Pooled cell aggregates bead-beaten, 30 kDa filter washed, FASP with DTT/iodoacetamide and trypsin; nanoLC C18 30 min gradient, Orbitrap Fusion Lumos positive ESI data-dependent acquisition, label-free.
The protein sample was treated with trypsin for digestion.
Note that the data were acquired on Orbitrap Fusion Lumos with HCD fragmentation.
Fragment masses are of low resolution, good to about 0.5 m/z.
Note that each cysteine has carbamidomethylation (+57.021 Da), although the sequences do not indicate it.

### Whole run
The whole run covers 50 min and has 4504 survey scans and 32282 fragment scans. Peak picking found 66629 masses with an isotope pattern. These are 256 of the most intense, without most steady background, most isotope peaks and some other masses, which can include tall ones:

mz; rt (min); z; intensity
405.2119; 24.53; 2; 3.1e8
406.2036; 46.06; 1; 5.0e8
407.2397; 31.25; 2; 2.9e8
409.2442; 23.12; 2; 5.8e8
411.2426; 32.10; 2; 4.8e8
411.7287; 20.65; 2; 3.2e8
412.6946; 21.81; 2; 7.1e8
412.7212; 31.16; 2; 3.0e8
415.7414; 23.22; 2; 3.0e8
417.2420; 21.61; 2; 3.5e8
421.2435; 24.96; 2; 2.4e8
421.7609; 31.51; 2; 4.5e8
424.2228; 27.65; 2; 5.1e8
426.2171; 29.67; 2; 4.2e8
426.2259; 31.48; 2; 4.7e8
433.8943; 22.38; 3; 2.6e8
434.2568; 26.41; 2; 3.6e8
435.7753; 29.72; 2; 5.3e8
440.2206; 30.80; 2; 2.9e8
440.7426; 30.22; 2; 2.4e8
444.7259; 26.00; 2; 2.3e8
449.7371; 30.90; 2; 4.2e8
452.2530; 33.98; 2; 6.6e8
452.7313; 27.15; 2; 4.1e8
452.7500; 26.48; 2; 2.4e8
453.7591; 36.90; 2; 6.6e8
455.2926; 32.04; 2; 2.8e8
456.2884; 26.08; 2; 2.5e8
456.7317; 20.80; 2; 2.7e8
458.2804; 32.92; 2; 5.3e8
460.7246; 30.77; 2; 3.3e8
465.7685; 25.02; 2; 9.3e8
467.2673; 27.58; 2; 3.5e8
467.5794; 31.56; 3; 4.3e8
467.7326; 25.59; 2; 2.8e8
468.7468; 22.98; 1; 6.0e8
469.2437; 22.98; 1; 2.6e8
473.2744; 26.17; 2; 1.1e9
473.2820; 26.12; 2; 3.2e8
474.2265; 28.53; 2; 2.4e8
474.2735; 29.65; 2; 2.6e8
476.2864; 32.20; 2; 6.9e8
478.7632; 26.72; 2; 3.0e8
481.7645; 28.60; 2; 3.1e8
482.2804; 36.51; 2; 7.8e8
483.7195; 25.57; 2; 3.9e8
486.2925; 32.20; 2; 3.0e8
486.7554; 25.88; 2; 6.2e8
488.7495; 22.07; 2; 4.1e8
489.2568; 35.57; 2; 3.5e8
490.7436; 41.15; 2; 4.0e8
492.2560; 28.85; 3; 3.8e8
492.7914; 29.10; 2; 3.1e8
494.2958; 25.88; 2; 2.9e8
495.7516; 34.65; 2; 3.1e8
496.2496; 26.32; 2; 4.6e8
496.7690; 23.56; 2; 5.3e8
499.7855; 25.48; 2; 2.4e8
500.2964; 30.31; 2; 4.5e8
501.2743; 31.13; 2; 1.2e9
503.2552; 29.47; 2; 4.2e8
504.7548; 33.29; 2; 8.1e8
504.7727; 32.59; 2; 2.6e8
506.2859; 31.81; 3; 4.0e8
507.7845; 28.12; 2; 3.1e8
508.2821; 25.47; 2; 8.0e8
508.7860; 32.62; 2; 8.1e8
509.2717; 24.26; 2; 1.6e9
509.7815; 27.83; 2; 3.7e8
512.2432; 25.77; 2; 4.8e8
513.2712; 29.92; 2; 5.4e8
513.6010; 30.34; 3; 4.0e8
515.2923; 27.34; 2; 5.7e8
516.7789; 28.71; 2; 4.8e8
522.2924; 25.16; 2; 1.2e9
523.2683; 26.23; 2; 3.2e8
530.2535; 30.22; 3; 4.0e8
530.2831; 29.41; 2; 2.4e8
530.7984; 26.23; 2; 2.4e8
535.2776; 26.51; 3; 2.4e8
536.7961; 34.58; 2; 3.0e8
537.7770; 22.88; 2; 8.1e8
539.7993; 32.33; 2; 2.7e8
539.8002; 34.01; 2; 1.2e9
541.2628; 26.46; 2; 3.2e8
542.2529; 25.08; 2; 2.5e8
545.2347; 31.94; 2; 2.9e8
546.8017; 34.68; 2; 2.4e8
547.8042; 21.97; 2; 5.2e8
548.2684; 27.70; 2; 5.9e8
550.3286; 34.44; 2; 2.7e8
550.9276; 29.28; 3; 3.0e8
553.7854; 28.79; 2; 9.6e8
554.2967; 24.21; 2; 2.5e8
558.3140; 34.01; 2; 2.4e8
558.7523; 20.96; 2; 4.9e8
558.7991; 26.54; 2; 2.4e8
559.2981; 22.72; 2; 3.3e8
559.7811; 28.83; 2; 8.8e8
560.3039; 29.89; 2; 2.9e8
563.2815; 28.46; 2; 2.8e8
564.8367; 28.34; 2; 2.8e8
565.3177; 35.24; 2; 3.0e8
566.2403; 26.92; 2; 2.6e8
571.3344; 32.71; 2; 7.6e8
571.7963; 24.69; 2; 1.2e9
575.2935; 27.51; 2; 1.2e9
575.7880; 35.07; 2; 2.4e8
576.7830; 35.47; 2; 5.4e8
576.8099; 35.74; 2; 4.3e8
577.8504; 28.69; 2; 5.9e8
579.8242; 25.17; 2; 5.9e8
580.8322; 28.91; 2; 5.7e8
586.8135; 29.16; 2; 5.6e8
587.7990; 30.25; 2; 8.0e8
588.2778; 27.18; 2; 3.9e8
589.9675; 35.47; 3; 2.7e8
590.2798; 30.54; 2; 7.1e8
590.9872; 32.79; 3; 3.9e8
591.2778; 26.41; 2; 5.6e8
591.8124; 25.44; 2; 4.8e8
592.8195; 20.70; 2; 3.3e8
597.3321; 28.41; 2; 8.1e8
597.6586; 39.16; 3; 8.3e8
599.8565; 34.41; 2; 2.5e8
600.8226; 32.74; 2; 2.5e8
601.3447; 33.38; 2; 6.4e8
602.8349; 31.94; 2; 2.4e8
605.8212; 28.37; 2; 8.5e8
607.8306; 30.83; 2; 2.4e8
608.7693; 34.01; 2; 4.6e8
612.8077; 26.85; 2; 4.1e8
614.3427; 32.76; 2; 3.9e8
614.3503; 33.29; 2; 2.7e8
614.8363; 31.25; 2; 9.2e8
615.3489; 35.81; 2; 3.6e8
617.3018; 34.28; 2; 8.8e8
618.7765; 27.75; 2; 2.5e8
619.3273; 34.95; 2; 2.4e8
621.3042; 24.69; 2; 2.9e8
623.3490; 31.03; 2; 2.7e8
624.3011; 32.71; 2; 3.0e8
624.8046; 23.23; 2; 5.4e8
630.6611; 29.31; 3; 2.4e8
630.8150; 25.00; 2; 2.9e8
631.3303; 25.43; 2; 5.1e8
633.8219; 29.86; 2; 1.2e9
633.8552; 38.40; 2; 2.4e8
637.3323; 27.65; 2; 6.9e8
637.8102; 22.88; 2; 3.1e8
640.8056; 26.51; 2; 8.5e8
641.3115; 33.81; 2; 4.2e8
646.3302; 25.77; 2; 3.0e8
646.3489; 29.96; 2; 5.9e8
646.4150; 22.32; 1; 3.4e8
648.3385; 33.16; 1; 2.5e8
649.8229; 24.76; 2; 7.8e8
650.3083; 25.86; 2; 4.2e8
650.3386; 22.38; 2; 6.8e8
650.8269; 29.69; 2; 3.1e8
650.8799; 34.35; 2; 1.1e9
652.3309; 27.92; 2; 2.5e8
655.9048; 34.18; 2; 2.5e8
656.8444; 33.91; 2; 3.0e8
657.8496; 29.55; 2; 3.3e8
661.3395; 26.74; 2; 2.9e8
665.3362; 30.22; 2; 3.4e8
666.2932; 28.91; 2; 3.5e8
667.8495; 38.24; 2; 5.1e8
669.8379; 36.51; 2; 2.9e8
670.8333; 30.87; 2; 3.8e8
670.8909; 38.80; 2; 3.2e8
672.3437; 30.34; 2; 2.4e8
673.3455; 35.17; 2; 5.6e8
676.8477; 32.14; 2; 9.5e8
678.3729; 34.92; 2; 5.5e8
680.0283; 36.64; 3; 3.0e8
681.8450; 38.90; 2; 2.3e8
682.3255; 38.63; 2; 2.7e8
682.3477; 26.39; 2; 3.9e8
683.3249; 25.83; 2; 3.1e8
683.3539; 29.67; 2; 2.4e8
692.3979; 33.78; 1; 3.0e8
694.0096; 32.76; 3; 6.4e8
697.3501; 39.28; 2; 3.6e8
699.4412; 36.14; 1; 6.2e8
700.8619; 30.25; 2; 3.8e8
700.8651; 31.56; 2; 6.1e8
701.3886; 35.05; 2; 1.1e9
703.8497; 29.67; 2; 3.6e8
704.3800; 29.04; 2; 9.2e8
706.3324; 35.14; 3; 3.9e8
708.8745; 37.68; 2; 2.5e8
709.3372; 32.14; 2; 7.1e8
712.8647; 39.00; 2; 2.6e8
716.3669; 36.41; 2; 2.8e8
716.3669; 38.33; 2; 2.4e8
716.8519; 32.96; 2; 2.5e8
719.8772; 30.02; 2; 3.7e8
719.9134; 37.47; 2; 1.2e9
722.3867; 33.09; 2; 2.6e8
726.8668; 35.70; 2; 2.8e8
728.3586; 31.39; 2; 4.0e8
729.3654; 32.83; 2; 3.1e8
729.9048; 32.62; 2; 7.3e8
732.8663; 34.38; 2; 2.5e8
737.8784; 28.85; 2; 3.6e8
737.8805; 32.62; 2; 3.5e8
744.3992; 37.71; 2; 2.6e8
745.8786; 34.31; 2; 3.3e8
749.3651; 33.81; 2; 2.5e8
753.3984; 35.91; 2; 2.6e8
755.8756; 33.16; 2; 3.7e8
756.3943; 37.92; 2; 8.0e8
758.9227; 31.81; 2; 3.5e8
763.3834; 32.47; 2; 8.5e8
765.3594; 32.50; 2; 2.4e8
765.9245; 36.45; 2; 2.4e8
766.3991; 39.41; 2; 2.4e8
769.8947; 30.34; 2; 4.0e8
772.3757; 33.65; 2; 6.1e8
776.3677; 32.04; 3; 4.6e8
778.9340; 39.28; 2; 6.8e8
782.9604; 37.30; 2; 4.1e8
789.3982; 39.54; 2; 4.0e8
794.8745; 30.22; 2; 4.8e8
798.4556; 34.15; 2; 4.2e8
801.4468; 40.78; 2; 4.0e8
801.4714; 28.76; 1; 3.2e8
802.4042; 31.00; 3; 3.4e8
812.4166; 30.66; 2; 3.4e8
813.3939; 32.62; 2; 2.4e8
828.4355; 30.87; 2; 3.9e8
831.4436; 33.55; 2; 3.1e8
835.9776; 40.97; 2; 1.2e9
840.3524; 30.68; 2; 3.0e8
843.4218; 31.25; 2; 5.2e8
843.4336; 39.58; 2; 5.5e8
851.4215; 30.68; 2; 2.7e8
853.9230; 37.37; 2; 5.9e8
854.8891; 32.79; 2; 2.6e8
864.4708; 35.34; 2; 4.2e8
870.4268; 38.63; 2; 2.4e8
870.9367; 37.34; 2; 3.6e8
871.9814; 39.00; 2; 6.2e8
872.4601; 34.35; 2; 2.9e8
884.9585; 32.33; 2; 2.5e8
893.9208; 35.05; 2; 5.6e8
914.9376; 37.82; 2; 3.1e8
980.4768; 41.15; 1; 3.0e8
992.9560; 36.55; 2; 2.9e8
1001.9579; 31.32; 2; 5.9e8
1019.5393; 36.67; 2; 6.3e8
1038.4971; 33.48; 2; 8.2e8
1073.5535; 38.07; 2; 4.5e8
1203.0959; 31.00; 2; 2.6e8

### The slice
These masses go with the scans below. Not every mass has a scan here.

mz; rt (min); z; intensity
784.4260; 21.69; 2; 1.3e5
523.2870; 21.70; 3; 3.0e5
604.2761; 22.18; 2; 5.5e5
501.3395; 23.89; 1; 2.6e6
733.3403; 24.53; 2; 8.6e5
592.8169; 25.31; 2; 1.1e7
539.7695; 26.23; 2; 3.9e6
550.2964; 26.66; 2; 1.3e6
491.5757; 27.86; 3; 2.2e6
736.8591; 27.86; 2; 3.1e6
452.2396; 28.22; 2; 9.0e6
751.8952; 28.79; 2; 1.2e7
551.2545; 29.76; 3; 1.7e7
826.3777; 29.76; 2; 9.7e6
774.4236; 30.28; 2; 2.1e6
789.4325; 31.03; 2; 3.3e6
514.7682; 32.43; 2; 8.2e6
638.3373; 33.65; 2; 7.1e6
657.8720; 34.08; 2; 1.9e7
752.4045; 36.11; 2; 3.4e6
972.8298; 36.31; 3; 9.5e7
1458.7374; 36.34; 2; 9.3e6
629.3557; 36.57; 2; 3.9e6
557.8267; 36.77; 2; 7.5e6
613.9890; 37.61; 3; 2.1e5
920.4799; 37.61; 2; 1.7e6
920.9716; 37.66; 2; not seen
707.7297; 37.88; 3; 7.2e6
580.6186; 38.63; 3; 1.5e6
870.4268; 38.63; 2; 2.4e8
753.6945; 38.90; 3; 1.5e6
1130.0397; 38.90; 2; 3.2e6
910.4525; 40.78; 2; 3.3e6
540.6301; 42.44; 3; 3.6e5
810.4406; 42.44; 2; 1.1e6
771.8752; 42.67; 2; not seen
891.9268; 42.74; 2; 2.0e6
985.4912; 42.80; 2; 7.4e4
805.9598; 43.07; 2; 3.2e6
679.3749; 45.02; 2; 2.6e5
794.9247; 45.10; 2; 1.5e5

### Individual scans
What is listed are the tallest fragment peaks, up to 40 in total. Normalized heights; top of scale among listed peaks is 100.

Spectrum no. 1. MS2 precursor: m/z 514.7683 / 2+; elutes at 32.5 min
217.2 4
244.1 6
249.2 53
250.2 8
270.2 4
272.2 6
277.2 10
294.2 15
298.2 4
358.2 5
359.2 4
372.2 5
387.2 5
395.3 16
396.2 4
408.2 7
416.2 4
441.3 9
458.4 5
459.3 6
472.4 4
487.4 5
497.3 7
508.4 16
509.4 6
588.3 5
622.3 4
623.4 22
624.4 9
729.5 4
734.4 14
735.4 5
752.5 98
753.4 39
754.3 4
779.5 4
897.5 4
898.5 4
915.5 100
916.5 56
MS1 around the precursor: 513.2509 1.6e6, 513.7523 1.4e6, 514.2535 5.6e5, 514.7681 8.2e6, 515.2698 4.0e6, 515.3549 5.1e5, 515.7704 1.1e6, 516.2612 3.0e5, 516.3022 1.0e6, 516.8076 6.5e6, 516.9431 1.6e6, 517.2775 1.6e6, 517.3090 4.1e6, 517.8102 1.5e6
Leading candidate: IYEDLTFK
Confidence in the match: secure, 99%
Close rivals: n/a
Peaks accounted for:
249.2 a2
277.2 b2
294.2 y2
395.3 y3
396.2 y3 13C
458.4 y7^2+
508.4 y4
509.4 y4 13C
623.4 y5
624.4 y5 13C
734.4 y6-H2O
752.5 y6
753.4 y6 13C
897.5 y7-H2O
915.5 y7
916.5 y7 13C

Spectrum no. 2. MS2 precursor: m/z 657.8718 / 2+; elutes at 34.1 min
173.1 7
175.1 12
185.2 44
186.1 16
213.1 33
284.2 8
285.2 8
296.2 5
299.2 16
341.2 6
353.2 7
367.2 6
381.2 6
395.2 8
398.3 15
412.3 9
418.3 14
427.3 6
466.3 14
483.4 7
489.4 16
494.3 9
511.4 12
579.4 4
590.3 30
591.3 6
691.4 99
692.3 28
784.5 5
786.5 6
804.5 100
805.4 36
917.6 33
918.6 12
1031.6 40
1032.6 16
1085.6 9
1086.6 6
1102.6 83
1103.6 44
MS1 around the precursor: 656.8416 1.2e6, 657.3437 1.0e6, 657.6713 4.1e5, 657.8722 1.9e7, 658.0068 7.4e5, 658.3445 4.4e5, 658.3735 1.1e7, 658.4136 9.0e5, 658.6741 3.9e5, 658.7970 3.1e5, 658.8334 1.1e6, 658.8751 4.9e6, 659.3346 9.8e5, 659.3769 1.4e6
Leading candidate: LVANLLTTAGADR
Confidence in the match: secure, 99%
Close rivals: n/a
Peaks accounted for:
175.1 y1
185.2 a2
213.1 b2
284.2 b3
381.2 b4-NH3
398.3 b4
418.3 y4
483.4 a5
489.4 y5
494.3 b5-NH3
511.4 b5
590.3 y6
591.3 y6 13C
691.4 y7
692.3 y7 13C
786.5 y8-H2O
804.5 y8
805.4 y8 13C
917.6 y9
918.6 y9 13C
1031.6 y10
1032.6 y10 13C
1085.6 y11-NH3
1086.6 y11-NH3 13C
1102.6 y11
1103.6 y11 13C

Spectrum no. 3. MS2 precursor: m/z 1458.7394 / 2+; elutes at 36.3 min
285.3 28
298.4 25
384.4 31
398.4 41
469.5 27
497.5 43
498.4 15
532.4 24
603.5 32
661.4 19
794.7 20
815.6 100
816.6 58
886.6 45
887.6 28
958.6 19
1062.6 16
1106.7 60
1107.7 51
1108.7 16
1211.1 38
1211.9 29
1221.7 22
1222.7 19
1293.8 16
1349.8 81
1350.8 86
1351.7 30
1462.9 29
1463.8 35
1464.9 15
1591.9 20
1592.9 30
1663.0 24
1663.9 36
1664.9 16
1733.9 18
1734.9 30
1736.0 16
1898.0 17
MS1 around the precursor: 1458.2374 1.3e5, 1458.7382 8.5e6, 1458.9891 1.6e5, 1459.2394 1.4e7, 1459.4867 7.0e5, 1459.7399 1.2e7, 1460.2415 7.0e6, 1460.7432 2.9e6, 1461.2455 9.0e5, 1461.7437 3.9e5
Leading candidate: VIVGGAPVTPEYAAEIGADGYAPDAGSAAVK
Confidence in the match: probable, 90%
Close rivals: n/a
Peaks accounted for:
398.4 a5
469.5 a6
497.5 b6
498.4 b6 13C
532.4 y6
603.5 y7
794.7 b9
815.6 y9
816.6 y9 13C
886.6 y10
887.6 y10 13C
1106.7 y12
1107.7 y12 13C
1221.7 y13
1222.7 y13 13C
1349.8 y15
1350.8 y15 13C
1462.9 y16
1591.9 y17
1663.0 y18
1733.9 y19

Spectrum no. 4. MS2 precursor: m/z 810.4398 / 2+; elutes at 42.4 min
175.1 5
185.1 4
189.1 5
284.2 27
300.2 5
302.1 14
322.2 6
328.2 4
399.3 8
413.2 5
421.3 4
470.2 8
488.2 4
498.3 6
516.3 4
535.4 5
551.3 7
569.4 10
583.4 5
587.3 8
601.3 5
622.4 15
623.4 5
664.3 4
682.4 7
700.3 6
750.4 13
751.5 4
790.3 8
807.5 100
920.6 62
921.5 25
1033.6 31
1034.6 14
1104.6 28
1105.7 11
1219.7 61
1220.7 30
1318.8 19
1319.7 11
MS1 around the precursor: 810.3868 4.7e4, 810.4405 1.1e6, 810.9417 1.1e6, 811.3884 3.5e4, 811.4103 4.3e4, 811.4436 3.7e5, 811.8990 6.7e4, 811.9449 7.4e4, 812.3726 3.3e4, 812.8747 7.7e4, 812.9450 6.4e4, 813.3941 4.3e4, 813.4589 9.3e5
Leading candidate: STLVDALLGQSNVFR
Confidence in the match: secure, 99%
Close rivals: n/a
Peaks accounted for:
175.1 y1
189.1 b2
284.2 b3-H2O
302.1 b3
322.2 y2
421.3 y3
488.2 a5
498.3 b5-H2O
516.3 b5
535.4 y4
569.4 b6-H2O
587.3 b6
601.3 y11-H2O^2+
622.4 y5
623.4 y5 13C
682.4 b7-H2O
700.3 b7
750.4 y6
751.5 y6 13C
807.5 y7
920.6 y8
921.5 y8 13C
1033.6 y9
1034.6 y9 13C
1104.6 y10
1105.7 y10 13C
1219.7 y11
1220.7 y11 13C
1318.8 y12
1319.7 y12 13C

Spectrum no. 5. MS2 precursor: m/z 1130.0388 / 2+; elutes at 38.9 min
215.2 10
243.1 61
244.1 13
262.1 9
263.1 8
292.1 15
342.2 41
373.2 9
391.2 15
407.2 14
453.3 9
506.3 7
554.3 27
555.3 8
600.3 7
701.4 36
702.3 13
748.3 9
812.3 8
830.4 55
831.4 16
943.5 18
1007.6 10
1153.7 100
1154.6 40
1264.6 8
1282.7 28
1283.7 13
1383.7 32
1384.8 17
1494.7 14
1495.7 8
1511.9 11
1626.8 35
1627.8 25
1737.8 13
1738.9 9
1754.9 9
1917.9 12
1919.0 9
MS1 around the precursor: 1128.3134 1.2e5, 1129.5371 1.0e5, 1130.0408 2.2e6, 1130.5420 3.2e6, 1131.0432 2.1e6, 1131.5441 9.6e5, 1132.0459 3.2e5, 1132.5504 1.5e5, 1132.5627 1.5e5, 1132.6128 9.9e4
Leading candidate: IEVYQDQTEPLIEFYEDK
Confidence in the match: secure, 99%
Close rivals: n/a
Peaks accounted for:
215.2 a2
243.1 b2
262.1 y2
342.2 b3
373.2 y3-H2O
391.2 y3
554.3 y4
555.3 y4 13C
701.4 y5
702.3 y5 13C
748.3 b6
812.3 y6-H2O
830.4 y6
831.4 y6 13C
943.5 y7
1153.7 y9
1154.6 y9 13C
1264.6 y10-H2O
1282.7 y10
1283.7 y10 13C
1383.7 y11
1384.8 y11 13C
1494.7 y12-NH3
1495.7 y12-NH3 13C
1511.9 y12
1626.8 y13
1627.8 y13 13C
1737.8 y14-NH3
1738.9 y14-NH3 13C
1754.9 y14
1917.9 y15
1919.0 y15 13C

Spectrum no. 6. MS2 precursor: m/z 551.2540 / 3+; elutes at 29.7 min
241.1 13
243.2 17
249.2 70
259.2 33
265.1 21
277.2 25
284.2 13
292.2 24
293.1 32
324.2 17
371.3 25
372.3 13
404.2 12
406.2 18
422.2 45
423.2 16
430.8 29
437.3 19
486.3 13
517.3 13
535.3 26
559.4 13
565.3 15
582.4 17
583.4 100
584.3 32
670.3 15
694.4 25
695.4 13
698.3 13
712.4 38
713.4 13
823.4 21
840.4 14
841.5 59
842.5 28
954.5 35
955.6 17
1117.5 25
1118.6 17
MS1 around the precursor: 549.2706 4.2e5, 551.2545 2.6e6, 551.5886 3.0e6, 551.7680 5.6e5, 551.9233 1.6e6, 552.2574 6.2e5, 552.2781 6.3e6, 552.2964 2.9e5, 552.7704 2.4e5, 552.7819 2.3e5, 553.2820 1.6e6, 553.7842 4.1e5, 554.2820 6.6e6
Leading candidate: LYEEYLEEPN(+0.98)SHK
Confidence in the match: probable, 95%
Close rivals: n/a
Peaks accounted for:
249.2 a2
259.2 b2-H2O
277.2 b2
284.2 y2
292.2 y5^2+
371.3 y3
406.2 b3
486.3 y4
517.3 b4-H2O
535.3 b4
559.4 y9^2+
565.3 y5-H2O
583.4 y5
584.3 y5 13C
670.3 a5
694.4 y6-H2O
695.4 y6-H2O 13C
698.3 b5
712.4 y6
713.4 y6 13C
823.4 y7-H2O
841.5 y7
842.5 y7 13C
954.5 y8
955.6 y8 13C
1117.5 y9
1118.6 y9 13C

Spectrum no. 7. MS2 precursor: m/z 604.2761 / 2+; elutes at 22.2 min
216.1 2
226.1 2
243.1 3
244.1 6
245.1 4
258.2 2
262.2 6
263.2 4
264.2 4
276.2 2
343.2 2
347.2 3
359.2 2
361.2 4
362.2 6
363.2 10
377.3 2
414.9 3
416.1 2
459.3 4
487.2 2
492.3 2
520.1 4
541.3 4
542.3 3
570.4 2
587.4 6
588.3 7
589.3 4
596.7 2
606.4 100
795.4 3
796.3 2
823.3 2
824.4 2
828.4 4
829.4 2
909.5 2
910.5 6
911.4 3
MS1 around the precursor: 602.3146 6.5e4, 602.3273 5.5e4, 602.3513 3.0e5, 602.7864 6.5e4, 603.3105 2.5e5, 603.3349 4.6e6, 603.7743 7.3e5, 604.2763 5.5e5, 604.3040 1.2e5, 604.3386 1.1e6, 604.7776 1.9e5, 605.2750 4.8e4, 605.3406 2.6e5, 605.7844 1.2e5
Leading candidate: no peptide assigned

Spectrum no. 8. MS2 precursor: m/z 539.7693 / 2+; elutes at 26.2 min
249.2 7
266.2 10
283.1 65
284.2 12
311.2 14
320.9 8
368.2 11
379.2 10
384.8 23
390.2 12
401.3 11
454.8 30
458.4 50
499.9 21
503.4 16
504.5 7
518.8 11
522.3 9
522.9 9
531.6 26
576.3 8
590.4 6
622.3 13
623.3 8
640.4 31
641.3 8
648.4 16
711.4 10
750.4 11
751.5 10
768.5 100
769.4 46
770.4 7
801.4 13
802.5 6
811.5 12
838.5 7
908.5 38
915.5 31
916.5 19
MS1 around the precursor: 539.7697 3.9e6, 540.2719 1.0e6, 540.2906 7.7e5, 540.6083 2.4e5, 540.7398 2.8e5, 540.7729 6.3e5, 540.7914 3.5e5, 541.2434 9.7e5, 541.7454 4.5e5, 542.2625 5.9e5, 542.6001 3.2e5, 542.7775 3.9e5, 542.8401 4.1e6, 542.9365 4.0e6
Leading candidate: YFGAHLNEK
Confidence in the match: secure, 99%
Close rivals: n/a
Peaks accounted for:
283.1 a2
311.2 b2
320.9 y5^2+
368.2 b3
384.8 y7^2+
390.2 y3
458.4 y8^2+
503.4 y4
504.5 y4 13C
576.3 b5
622.3 y5-H2O
640.4 y5
641.3 y5 13C
711.4 y6
750.4 y7-H2O
768.5 y7
769.4 y7 13C
915.5 y8
916.5 y8 13C

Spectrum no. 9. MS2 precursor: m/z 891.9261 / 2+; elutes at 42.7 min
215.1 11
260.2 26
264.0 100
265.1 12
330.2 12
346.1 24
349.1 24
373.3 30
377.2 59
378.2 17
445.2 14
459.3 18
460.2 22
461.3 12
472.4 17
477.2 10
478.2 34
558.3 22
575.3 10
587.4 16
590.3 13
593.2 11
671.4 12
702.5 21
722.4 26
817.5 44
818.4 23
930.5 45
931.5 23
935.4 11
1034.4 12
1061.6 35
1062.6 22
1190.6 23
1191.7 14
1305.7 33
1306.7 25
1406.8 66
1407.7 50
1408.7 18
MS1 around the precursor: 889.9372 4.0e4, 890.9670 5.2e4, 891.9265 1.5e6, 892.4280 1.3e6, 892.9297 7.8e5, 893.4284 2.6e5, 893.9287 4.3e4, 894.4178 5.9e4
Leading candidate: (+43.01)-GYITDEMLDDDVILK
Confidence in the match: probable, 90%
Close rivals: n/a
Peaks accounted for:
260.2 y2
264.0 b2
349.1 a3
373.3 y3
377.2 b3
378.2 b3 13C
460.2 b4-H2O
472.4 y4
478.2 b4
575.3 b5-H2O
587.4 y5
593.2 b5
702.5 y6
722.4 b6
817.5 y7
818.4 y7 13C
930.5 y8
931.5 y8 13C
1061.6 y9
1062.6 y9 13C
1190.6 y10
1191.7 y10 13C
1305.7 y11
1306.7 y11 13C
1406.8 y12
1407.7 y12 13C

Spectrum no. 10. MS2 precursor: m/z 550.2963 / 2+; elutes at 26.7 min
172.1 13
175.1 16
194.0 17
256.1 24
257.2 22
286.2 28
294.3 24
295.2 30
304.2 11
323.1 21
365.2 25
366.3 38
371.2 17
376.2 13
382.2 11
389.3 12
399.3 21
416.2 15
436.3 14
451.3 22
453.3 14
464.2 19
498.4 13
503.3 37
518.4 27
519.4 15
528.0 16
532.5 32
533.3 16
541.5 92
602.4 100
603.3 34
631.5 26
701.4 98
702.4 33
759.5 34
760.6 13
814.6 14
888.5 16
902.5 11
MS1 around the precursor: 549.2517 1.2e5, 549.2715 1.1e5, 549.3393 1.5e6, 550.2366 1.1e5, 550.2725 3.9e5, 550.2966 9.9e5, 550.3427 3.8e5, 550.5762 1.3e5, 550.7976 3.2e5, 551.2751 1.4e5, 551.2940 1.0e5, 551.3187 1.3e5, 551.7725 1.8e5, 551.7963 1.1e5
Leading candidate: GNNLVVSPSGR
Confidence in the match: secure, 99%
Close rivals: n/a
Peaks accounted for:
172.1 b2
175.1 y1
286.2 b3
371.2 a4
382.2 b4-NH3
399.3 b4
416.2 y4
498.4 b5
503.3 y5
541.5 prec-H2O^2+
602.4 y6
603.3 y6 13C
701.4 y7
702.4 y7 13C
814.6 y8

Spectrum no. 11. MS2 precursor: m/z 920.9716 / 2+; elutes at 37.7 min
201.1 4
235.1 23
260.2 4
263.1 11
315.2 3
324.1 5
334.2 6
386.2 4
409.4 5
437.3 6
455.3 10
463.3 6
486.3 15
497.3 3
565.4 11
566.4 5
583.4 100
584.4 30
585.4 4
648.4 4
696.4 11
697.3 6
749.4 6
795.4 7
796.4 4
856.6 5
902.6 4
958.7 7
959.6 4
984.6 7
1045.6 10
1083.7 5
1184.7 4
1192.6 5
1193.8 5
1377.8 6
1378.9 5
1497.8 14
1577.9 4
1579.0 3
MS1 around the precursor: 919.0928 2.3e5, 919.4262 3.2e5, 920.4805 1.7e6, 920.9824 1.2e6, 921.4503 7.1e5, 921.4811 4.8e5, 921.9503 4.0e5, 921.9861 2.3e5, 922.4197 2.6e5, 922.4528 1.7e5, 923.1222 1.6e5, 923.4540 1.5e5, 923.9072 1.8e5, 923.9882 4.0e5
Leading candidate: YVAEGQ(+0.98)FSYVIPPEIK
Confidence in the match: favoured, 80%
Close rivals: n/a
Peaks accounted for:
235.1 a2
260.2 y2
263.1 b2
334.2 b3
463.3 b4
486.3 y4
565.4 y5-H2O
583.4 y5
584.4 y5 13C
696.4 y6
697.3 y6 13C
795.4 y7
958.7 y8
959.6 y8 13C
1045.6 y9
1192.6 y10

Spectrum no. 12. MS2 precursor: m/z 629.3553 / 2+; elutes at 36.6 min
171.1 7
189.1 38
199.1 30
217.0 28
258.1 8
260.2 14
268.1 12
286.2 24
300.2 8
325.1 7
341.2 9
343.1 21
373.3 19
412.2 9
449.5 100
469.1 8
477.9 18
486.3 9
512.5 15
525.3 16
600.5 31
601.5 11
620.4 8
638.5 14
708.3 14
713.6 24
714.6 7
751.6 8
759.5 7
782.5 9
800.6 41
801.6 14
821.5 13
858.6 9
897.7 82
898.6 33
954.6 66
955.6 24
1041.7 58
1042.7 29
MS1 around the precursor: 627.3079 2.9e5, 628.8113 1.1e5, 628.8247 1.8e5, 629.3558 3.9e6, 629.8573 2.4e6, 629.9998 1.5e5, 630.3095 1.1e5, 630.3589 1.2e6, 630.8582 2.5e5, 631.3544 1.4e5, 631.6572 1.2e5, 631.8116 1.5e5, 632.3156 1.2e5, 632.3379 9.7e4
Leading candidate: DTSGPSINILIK
Confidence in the match: secure, 99%
Close rivals: n/a
Peaks accounted for:
189.1 a2
199.1 b2-H2O
217.0 b2
260.2 y2
286.2 b3-H2O
343.1 b4-H2O
373.3 y3
449.5 y8^2+
469.1 y9-H2O^2+
477.9 y9^2+
486.3 y4
512.5 y10-H2O^2+
600.5 y5
601.5 y5 13C
620.4 prec-H2O^2+
713.6 y6
714.6 y6 13C
782.5 y7-H2O
800.6 y7
801.6 y7 13C
897.7 y8
898.6 y8 13C
954.6 y9
955.6 y9 13C
1041.7 y10
1042.7 y10 13C

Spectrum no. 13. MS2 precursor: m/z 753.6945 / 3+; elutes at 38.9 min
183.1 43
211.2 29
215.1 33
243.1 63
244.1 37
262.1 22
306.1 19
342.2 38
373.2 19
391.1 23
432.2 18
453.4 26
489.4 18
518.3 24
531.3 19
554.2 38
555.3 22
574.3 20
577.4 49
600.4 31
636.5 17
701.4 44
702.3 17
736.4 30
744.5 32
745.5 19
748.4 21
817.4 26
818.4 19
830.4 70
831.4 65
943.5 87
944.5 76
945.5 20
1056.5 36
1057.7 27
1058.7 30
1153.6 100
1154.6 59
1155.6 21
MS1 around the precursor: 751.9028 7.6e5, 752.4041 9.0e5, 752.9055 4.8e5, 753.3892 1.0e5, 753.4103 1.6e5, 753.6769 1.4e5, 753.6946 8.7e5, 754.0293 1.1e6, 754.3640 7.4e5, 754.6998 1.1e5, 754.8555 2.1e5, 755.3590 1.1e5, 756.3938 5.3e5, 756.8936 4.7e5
Same neutral mass as scan 5, in a different charge state and at about the same time. Recurring here: scan 5's b6, y2, y3, y4, y5, y6, y7 and y9.
Leading candidate: IEVYQDQTEPLIEFYEDK
Confidence in the match: secure, 99%
Close rivals: n/a
Peaks accounted for:
215.1 a2
243.1 b2
262.1 y2
342.2 b3
373.2 y3-H2O
391.1 y3
489.4 b8^2+
554.2 y4
577.4 y9^2+
701.4 y5
702.3 y5 13C
748.4 b6
830.4 y6
943.5 y7
1056.5 y8
1057.7 y8 13C
1153.6 y9
1154.6 y9 13C

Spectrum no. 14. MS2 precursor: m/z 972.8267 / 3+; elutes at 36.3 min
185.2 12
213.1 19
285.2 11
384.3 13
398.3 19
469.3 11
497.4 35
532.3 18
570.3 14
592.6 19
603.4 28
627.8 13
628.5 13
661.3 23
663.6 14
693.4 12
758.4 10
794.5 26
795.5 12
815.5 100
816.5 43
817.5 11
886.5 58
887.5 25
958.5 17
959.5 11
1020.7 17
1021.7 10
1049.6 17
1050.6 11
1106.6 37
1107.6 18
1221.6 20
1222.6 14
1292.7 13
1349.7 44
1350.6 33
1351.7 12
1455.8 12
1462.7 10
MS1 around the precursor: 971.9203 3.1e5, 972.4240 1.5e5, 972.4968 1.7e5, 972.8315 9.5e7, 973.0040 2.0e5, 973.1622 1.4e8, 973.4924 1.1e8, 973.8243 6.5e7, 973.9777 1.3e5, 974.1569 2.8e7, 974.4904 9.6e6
The same neutral mass as scan 3, in a different charge state and at about the same time. Shared peaks include scan 3's y6, y7, y9, y10, y12, y13, y15 and y16.
Leading candidate: VIVGGAPVTPEYAAEIGADGYAPDAGSAAVK
Confidence in the match: secure, 99%
Close rivals: n/a
Peaks accounted for:
185.2 a2 or b4^2+
213.1 b2
469.3 a6
497.4 b6
532.3 y6
592.6 b12^2+
603.4 y7
627.8 b13^2+
663.6 b14^2+
693.4 b8
794.5 b9
795.5 b9 13C
815.5 y9
816.5 y9 13C
886.5 y10
887.5 y10 13C
1020.7 b11
1021.7 b11 13C
1049.6 y11
1050.6 y11 13C
1106.6 y12
1107.6 y12 13C
1221.6 y13
1222.6 y13 13C
1292.7 y14
1349.7 y15
1350.6 y15 13C
1462.7 y16

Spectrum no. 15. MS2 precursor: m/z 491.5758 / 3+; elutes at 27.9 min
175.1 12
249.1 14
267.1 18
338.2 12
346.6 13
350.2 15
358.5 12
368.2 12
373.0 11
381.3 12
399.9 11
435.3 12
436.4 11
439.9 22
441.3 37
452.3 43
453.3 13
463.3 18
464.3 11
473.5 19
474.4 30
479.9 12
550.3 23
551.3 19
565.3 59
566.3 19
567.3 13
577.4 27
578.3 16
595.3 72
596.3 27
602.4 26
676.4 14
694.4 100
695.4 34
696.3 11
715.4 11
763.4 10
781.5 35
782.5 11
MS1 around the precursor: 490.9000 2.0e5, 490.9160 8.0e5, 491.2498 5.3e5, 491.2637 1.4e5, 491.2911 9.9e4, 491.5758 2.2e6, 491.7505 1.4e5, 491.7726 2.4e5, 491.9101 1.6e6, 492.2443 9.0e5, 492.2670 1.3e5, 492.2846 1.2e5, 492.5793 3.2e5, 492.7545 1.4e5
Leading candidate: EHTLNPSEINYR
Confidence in the match: secure, 99%
Close rivals: n/a
Peaks accounted for:
175.1 y1
249.1 b2-H2O
267.1 b2
338.2 y2
346.6 b6^2+
350.2 b3-H2O
368.2 b3
381.3 b7-H2O^2+
439.9 y7^2+
452.3 y3
453.3 y3 13C
463.3 b4-H2O
565.3 y4
566.3 y4 13C
577.4 b5-H2O
595.3 b5
596.3 b5 13C
676.4 y5-H2O
694.4 y5
695.4 y5 13C
763.4 y6-H2O
781.5 y6
782.5 y6 13C

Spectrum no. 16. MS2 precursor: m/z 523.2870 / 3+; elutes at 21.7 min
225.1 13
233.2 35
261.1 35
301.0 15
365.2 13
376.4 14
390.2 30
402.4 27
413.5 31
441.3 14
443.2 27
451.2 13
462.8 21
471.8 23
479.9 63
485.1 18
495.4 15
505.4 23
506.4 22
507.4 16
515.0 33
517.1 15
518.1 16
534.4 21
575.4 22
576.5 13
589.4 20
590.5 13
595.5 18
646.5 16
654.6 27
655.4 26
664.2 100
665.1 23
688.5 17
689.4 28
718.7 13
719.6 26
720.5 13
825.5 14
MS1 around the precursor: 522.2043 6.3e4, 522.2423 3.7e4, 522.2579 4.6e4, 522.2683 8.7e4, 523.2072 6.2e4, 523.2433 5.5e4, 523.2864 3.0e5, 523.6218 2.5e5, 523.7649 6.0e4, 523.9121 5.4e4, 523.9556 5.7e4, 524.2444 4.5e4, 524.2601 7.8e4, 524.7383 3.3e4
Leading candidate: IQHQVHHISNNLK
Confidence in the match: secure, 99%
Close rivals: n/a
Peaks accounted for:
225.1 b2-NH3
413.5 y7^2+
443.2 y11^3+
575.4 y5
595.5 y10^2+
664.2 y11^2+
688.5 y6
825.5 y7

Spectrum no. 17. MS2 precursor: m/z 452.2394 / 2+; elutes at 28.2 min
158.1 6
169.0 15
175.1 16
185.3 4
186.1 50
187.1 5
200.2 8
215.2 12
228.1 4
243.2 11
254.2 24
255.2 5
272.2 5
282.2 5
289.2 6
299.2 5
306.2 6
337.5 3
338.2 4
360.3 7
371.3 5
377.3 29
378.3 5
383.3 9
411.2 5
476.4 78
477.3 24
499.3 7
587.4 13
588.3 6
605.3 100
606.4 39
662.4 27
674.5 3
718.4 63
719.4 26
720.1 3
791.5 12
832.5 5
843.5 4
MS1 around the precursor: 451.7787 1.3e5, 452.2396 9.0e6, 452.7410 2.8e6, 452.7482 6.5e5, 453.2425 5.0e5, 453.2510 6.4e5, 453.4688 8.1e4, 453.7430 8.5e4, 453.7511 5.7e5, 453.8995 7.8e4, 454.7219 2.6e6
Leading candidate: ANIEVAMR
Confidence in the match: secure, 99%
Close rivals: n/a
Peaks accounted for:
169.0 b2-NH3
175.1 y1
186.1 b2
282.2 b3-NH3
289.2 y2-NH3
299.2 b3
306.2 y2
360.3 y3-NH3
377.3 y3
378.3 y3 13C
411.2 b4-NH3
476.4 y4
477.3 y4 13C
499.3 a5
587.4 y5-H2O
605.3 y5
606.4 y5 13C
718.4 y6
719.4 y6 13C
832.5 y7

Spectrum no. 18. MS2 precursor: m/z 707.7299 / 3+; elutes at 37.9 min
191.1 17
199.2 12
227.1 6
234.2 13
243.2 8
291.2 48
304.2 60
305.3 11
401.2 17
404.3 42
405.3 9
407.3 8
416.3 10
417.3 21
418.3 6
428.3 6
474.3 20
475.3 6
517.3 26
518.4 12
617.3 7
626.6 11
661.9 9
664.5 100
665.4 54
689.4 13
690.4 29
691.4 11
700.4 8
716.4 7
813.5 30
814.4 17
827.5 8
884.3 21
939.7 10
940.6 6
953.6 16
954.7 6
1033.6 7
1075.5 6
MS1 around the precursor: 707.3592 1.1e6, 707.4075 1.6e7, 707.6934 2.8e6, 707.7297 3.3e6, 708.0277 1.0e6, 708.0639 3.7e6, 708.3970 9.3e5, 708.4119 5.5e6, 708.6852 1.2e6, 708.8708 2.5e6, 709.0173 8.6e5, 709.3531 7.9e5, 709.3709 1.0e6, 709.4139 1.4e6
Leading candidate: LIQPTFVTMHPVEISPLAK
Confidence in the match: probable, 90%
Close rivals: n/a
Peaks accounted for:
199.2 a2
227.1 b2
428.3 y4
661.9 y12^2+
700.4 b6
884.3 y16^2+
953.6 y9
954.7 y9 13C

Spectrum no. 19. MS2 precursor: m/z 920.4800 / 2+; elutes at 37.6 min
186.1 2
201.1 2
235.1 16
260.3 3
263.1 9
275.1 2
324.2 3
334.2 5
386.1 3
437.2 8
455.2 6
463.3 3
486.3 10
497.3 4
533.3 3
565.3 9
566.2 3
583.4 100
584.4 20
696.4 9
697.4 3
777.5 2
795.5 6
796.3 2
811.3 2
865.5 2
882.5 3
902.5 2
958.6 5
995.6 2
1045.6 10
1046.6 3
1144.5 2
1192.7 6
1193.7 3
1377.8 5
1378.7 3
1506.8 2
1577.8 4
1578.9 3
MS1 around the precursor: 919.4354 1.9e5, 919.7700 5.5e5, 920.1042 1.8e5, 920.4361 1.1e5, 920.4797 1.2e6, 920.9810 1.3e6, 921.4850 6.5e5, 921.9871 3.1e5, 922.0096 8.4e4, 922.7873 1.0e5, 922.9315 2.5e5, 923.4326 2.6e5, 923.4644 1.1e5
Leading candidate: YVAEGQFSYVIPPEIK
Confidence in the match: secure, 99%
Close rivals: n/a
Peaks accounted for:
235.1 a2
260.3 y2
263.1 b2
334.2 b3
463.3 b4
486.3 y4
565.3 y5-H2O
566.2 y5-H2O 13C
583.4 y5
584.4 y5 13C
696.4 y6
697.4 y6 13C
865.5 b8-NH3
882.5 b8
958.6 y8
1045.6 y9
1046.6 y9 13C
1144.5 b10
1192.7 y10
1193.7 y10 13C
1377.8 y12
1378.7 y12 13C
1506.8 y13
1577.8 y14
1578.9 y14 13C

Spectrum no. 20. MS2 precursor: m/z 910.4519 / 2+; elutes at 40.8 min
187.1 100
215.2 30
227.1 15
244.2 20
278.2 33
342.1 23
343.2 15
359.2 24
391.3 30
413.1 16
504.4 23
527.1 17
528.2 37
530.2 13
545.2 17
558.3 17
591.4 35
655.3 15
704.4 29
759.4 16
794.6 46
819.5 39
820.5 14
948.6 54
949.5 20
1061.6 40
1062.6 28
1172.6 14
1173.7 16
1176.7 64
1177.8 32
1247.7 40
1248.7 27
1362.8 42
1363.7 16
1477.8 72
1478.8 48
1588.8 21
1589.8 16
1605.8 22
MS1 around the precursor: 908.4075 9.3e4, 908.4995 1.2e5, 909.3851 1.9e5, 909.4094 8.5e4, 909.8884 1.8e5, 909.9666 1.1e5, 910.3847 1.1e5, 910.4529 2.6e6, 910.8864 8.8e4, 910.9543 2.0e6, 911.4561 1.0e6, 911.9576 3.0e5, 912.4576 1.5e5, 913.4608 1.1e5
Leading candidate: TLQDDADLEDLSLIMK
Confidence in the match: secure, 99%
Close rivals: n/a
Peaks accounted for:
187.1 a2
215.2 b2
278.2 y2
391.3 y3
504.4 y4
545.2 a5
591.4 y5
704.4 y6
759.4 b7
794.6 y14-H2O^2+
819.5 y7
820.5 y7 13C
948.6 y8
949.5 y8 13C
1061.6 y9
1062.6 y9 13C
1176.7 y10
1177.8 y10 13C
1247.7 y11
1248.7 y11 13C
1362.8 y12
1363.7 y12 13C
1477.8 y13
1478.8 y13 13C
1588.8 y14-NH3
1589.8 y14-NH3 13C
1605.8 y14

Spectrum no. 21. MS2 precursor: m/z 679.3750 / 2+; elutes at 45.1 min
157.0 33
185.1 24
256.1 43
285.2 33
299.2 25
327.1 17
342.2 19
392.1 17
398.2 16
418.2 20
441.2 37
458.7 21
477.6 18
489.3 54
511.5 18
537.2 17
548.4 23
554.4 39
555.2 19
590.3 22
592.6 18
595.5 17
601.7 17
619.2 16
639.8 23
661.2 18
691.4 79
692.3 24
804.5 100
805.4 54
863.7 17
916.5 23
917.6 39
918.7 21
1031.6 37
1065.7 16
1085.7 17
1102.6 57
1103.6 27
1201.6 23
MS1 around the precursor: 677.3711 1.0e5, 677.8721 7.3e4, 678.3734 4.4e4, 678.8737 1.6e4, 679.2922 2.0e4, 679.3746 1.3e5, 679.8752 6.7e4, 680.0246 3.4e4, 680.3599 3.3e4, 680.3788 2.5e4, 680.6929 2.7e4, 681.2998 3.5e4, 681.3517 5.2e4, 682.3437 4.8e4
Against scan 2, this peptide measures about 43.01 Da heavier. The peaks in common include that scan's y4, y5, y6, y7, y8, y9, y10 and y11. Shifted by that mass: scan 2's b2 to 256.1, b3 to 327.1, b4 to 441.2, b5 to 554.4.
Leading candidate: (+43.01)-LVANLLTTAGADR
Confidence in the match: probable, 85%
Close rivals: n/a
Peaks accounted for:
157.0 b1
256.1 b2
299.2 a3
327.1 b3
418.2 y4
441.2 b4
489.3 y5
537.2 b5-NH3
554.4 b5
555.2 b5 13C
590.3 y6
691.4 y7
692.3 y7 13C
804.5 y8
805.4 y8 13C
917.6 y9
918.7 y9 13C
1031.6 y10
1085.7 y11-NH3
1102.6 y11
1103.6 y11 13C
1201.6 y12

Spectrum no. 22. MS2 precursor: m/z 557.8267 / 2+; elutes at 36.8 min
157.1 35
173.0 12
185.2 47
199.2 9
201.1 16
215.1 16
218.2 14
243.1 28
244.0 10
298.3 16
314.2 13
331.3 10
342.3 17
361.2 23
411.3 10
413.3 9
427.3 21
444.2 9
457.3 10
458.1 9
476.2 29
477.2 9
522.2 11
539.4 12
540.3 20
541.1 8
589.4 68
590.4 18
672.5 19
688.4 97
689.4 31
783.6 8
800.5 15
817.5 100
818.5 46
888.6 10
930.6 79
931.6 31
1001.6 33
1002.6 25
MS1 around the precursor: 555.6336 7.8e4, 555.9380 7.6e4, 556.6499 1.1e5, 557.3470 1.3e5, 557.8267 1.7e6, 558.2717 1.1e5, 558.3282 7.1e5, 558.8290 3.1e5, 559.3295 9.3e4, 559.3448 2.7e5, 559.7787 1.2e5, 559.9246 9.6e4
Leading candidate: LALEVLDSVR
Confidence in the match: secure, 99%
Close rivals: n/a
Peaks accounted for:
157.1 a2
185.2 b2
298.3 b3
361.2 y3
427.3 b4
476.2 y4
477.2 y4 13C
589.4 y5
590.4 y5 13C
688.4 y6
689.4 y6 13C
800.5 y7-NH3
817.5 y7
818.5 y7 13C
930.6 y8
931.6 y8 13C
1001.6 y9
1002.6 y9 13C

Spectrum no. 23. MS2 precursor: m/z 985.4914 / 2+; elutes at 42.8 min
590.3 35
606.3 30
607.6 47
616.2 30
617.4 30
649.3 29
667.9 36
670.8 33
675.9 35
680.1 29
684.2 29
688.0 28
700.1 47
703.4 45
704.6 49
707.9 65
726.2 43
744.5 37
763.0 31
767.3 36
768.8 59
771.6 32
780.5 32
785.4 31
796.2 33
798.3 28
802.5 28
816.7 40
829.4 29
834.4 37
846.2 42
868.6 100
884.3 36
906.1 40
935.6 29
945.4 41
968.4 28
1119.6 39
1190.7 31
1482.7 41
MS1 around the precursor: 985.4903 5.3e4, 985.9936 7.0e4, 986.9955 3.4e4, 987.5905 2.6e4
Leading candidate: SFPGVYEATSEVIDQLSK
Confidence in the match: probable, 90%
Close rivals: n/a
Peaks accounted for:
590.3 y5
703.4 y6
802.5 y7
868.6 y16^2+
1119.6 y10
1190.7 y11
1482.7 y13

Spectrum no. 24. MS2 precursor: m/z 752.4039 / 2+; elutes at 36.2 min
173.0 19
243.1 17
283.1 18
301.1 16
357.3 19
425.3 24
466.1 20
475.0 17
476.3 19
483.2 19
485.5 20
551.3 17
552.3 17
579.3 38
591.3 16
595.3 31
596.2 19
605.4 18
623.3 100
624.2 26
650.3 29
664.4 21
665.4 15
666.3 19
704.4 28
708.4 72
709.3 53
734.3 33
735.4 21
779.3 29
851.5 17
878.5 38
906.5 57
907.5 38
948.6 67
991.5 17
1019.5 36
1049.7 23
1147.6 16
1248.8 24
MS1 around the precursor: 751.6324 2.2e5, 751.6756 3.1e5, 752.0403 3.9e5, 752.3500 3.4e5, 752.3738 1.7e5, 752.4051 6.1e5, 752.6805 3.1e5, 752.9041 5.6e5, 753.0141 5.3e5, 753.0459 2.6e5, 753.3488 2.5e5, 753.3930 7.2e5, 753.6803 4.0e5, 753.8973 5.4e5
Leading candidate: AALTQITAELETSR
Confidence in the match: probable, 90%
Close rivals: n/a
Peaks accounted for:
357.3 b4
485.5 b5
605.4 y5
734.3 y6
906.5 y8
907.5 y8 13C
1019.5 y9
1147.6 y10
1248.8 y11

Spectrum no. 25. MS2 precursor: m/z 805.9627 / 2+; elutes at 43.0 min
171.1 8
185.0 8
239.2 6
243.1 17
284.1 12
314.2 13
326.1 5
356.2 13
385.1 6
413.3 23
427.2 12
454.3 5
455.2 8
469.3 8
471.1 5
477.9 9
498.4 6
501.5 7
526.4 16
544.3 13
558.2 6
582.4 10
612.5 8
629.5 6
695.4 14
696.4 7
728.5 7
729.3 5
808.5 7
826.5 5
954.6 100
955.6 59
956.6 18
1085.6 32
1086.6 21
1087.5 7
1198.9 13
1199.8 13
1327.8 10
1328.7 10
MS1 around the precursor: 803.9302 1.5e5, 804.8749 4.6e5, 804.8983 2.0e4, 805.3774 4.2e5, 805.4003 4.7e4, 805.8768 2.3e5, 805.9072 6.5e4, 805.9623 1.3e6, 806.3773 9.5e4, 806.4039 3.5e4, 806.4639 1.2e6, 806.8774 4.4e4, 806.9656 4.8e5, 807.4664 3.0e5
Leading candidate: VAIELMPEVQQLLK
Confidence in the match: secure, 99%
Close rivals: n/a
Peaks accounted for:
171.1 b2
243.1 y2-NH3
284.1 b3
413.3 b4
477.9 y8^2+
498.4 a5
501.5 y4
526.4 b5
612.5 y5-NH3
728.5 y6
954.6 y8
955.6 y8 13C
1085.6 y9
1086.6 y9 13C
1198.9 y10
1327.8 y11
1328.7 y11 13C

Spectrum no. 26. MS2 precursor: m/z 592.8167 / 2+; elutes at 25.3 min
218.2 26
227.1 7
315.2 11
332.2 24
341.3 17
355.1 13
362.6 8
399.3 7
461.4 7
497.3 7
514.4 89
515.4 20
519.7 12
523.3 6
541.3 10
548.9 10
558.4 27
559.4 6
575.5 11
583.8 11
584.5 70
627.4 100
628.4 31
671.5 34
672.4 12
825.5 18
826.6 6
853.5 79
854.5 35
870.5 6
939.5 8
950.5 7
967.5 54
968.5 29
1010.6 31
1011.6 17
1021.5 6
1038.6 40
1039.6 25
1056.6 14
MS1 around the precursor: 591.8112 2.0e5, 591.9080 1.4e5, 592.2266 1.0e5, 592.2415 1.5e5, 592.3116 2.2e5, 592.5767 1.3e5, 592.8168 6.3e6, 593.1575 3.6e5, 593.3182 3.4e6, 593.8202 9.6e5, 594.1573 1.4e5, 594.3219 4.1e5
Leading candidate: RLEDLPENAK
Confidence in the match: secure, 99%
Close rivals: n/a
Peaks accounted for:
218.2 y2
315.2 y3-NH3
332.2 y3
399.3 b3
461.4 y4
497.3 b4-NH3
514.4 b4
515.4 b4 13C
541.3 y5-NH3
558.4 y5
559.4 y5 13C
583.8 prec-H2O^2+
627.4 b5
628.4 b5 13C
671.5 y6
672.4 y6 13C
825.5 a7
853.5 b7
854.5 b7 13C
939.5 a8
950.5 b8-NH3
967.5 b8
968.5 b8 13C
1010.6 a9 or y9-H2O
1021.5 b9-NH3
1038.6 b9
1039.6 b9 13C

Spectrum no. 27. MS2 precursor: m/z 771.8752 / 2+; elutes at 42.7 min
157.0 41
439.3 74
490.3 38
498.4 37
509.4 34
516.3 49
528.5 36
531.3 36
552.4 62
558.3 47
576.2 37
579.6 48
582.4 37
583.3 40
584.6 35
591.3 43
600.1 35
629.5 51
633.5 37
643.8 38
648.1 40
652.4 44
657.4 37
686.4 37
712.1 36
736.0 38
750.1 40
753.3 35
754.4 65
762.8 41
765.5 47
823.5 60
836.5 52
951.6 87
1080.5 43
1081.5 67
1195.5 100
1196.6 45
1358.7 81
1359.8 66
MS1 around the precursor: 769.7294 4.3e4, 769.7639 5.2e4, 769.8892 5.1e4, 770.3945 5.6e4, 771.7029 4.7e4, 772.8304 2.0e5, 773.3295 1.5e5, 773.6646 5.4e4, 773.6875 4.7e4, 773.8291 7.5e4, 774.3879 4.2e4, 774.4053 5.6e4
Leading candidate: ALYDEDANVLTYR
Confidence in the match: secure, 99%
Close rivals: n/a
Peaks accounted for:
439.3 y3
552.4 y4
762.8 prec-H2O^2+
765.5 y6
836.5 y7
951.6 y8
1080.5 y9
1195.5 y10
1196.6 y10 13C
1358.7 y11
1359.8 y11 13C

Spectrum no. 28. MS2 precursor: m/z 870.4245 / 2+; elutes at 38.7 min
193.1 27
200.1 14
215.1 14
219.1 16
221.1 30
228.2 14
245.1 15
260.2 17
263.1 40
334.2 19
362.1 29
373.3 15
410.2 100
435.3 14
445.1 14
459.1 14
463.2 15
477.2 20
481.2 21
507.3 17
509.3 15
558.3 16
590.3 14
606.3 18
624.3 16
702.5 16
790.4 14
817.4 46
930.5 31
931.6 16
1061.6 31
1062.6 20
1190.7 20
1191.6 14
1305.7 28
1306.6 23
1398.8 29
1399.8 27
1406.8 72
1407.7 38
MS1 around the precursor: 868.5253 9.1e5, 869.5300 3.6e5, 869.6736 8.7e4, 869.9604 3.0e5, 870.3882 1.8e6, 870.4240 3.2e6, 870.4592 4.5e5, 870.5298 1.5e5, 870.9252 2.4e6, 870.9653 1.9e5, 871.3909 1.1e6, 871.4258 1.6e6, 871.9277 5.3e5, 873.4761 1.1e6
Against scan 9, this peptide measures about 43.00 Da lighter. Recurring here: that scan's y3, y6, y7, y8, y9, y10, y11 and y12. Moved by the same mass: scan 9's b2 to 221.1, b3 to 334.2, b4 to 435.3.
Leading candidate: GYITDEMLDDDVILK
Confidence in the match: secure, 99%
Close rivals: n/a
Peaks accounted for:
193.1 a2
221.1 b2
260.2 y2
334.2 b3
373.3 y3
435.3 b4
702.5 y6
817.4 y7
930.5 y8
931.6 y8 13C
1061.6 y9
1062.6 y9 13C
1190.7 y10
1191.6 y10 13C
1305.7 y11
1306.6 y11 13C
1406.8 y12
1407.7 y12 13C

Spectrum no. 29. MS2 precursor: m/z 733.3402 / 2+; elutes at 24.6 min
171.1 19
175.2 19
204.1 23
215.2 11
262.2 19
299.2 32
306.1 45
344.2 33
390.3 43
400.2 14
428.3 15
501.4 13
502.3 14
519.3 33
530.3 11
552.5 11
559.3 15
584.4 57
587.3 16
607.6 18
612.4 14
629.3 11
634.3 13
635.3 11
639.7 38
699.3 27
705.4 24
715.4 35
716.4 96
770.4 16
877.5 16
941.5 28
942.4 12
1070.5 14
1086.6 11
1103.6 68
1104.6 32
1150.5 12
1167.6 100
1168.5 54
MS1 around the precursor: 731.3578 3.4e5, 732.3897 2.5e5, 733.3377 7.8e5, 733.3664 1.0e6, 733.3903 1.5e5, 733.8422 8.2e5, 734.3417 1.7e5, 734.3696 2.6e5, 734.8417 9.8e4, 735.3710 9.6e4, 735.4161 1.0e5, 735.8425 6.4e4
Leading candidate: VAQPEGNASFM(+15.99)NGK
Confidence in the match: secure, 99%
Close rivals: n/a
Peaks accounted for:
171.1 b2
204.1 y2
299.2 b3
584.4 y11^2+
612.4 y5
699.3 y6
770.4 y7
941.5 y9
942.4 y9 13C
1070.5 y10
1150.5 y11-NH3
1167.6 y11
1168.5 y11 13C

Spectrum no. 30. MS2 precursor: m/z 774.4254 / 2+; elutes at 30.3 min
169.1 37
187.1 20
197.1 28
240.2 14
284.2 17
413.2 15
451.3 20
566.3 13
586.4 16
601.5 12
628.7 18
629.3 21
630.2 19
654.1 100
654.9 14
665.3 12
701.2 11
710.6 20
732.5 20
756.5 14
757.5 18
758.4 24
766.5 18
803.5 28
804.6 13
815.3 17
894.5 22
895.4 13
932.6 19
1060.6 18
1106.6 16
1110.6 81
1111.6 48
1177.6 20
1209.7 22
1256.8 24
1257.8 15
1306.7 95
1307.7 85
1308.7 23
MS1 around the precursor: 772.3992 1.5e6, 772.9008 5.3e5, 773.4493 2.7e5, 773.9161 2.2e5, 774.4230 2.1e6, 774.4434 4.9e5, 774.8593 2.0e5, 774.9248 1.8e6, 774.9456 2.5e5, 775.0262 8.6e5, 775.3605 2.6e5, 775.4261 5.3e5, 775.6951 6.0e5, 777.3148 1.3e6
Leading candidate: KIPVSEQTVDLYR
Confidence in the match: secure, 99%
Close rivals: n/a
Peaks accounted for:
451.3 y3
566.3 y4
654.1 y11^2+
665.3 y5
710.6 y12^2+
766.5 y6
894.5 y7
895.4 y7 13C
1110.6 y9
1111.6 y9 13C
1209.7 y10
1306.7 y11
1307.7 y11 13C

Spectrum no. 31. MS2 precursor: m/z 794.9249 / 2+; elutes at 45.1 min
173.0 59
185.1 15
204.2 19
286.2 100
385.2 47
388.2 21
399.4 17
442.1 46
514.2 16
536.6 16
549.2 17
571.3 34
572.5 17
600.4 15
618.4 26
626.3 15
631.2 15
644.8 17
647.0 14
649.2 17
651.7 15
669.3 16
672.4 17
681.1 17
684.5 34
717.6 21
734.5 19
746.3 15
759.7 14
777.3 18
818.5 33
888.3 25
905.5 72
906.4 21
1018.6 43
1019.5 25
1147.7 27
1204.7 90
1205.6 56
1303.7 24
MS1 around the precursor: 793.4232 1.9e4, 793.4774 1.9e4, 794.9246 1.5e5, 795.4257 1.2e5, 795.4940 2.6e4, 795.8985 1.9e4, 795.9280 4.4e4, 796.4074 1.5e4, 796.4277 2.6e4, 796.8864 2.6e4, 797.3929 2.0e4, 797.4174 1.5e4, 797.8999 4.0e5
Leading candidate: (+43.01)-EIVGEISTVTEAIGK
Confidence in the match: probable, 90%
Close rivals: n/a
Peaks accounted for:
173.0 b1
204.2 y2
286.2 b2
385.2 b3
388.2 y4
442.1 b4
571.3 b5
600.4 y6-H2O
618.4 y6
684.5 b6
717.6 y7
818.5 y8
905.5 y9
906.4 y9 13C
1018.6 y10
1019.5 y10 13C
1147.7 y11
1204.7 y12
1205.6 y12 13C
1303.7 y13

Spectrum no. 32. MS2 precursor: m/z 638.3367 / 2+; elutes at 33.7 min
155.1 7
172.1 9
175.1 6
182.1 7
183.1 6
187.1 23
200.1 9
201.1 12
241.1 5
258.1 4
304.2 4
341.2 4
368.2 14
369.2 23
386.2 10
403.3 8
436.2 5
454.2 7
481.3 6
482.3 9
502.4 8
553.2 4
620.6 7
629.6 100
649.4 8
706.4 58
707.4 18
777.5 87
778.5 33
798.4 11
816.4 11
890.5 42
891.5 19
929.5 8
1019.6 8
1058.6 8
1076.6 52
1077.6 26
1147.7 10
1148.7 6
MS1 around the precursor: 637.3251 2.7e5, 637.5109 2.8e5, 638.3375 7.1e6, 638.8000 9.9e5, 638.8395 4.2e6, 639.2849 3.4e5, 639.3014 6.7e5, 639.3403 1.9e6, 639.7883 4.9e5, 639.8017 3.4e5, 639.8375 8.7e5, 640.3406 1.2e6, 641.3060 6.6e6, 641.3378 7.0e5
Leading candidate: QAGEIAGFVVER
Confidence in the match: secure, 99%
Close rivals: n/a
Peaks accounted for:
172.1 a2
175.1 y1
182.1 b2-H2O
200.1 b2
304.2 y2
368.2 b4-H2O
369.2 b4-NH3
386.2 b4
403.3 y3
481.3 b5-H2O
482.3 b5-NH3
502.4 y4
553.2 b6-NH3
629.6 prec-H2O^2+
649.4 y5
706.4 y6
707.4 y6 13C
777.5 y7
778.5 y7 13C
890.5 y8
891.5 y8 13C
1019.6 y9
1058.6 y10-H2O
1076.6 y10
1077.6 y10 13C
1147.7 y11
1148.7 y11 13C

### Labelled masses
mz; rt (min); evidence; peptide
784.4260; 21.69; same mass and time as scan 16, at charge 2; IQHQVHHISNNLK
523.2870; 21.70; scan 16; IQHQVHHISNNLK
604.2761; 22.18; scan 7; unknown
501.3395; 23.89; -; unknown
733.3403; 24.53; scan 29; VAQPEGNASFM(+15.99)NGK
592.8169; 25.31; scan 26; RLEDLPENAK
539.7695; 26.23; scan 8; YFGAHLNEK
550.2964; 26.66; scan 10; GNNLVVSPSGR
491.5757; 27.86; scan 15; EHTLNPSEINYR
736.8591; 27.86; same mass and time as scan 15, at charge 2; EHTLNPSEINYR
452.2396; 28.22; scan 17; ANIEVAMR
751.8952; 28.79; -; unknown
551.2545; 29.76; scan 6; LYEEYLEEPN(+0.98)SHK
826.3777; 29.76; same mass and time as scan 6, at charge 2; LYEEYLEEPN(+0.98)SHK
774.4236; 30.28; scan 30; KIPVSEQTVDLYR
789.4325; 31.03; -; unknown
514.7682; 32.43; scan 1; IYEDLTFK
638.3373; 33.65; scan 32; QAGEIAGFVVER
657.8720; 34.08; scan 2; LVANLLTTAGADR
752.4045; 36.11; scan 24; AALTQITAELETSR
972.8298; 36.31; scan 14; VIVGGAPVTPEYAAEIGADGYAPDAGSAAVK
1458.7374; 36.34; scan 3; VIVGGAPVTPEYAAEIGADGYAPDAGSAAVK
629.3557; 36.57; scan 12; DTSGPSINILIK
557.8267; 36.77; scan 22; LALEVLDSVR
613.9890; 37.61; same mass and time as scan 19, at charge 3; YVAEGQFSYVIPPEIK
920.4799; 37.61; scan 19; YVAEGQFSYVIPPEIK
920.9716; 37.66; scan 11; YVAEGQ(+0.98)FSYVIPPEIK (uncertain)
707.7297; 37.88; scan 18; LIQPTFVTMHPVEISPLAK
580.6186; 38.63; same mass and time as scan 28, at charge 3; GYITDEMLDDDVILK
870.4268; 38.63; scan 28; GYITDEMLDDDVILK
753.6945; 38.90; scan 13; IEVYQDQTEPLIEFYEDK
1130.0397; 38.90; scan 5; IEVYQDQTEPLIEFYEDK
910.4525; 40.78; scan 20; TLQDDADLEDLSLIMK
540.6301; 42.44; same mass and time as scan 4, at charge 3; STLVDALLGQSNVFR
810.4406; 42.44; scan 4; STLVDALLGQSNVFR
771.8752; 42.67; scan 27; ALYDEDANVLTYR
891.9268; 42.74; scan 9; (+43.01)-GYITDEMLDDDVILK
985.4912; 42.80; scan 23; SFPGVYEATSEVIDQLSK
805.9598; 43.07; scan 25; VAIELMPEVQQLLK
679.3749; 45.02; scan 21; (+43.01)-LVANLLTTAGADR
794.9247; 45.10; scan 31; (+43.01)-EIVGEISTVTEAIGK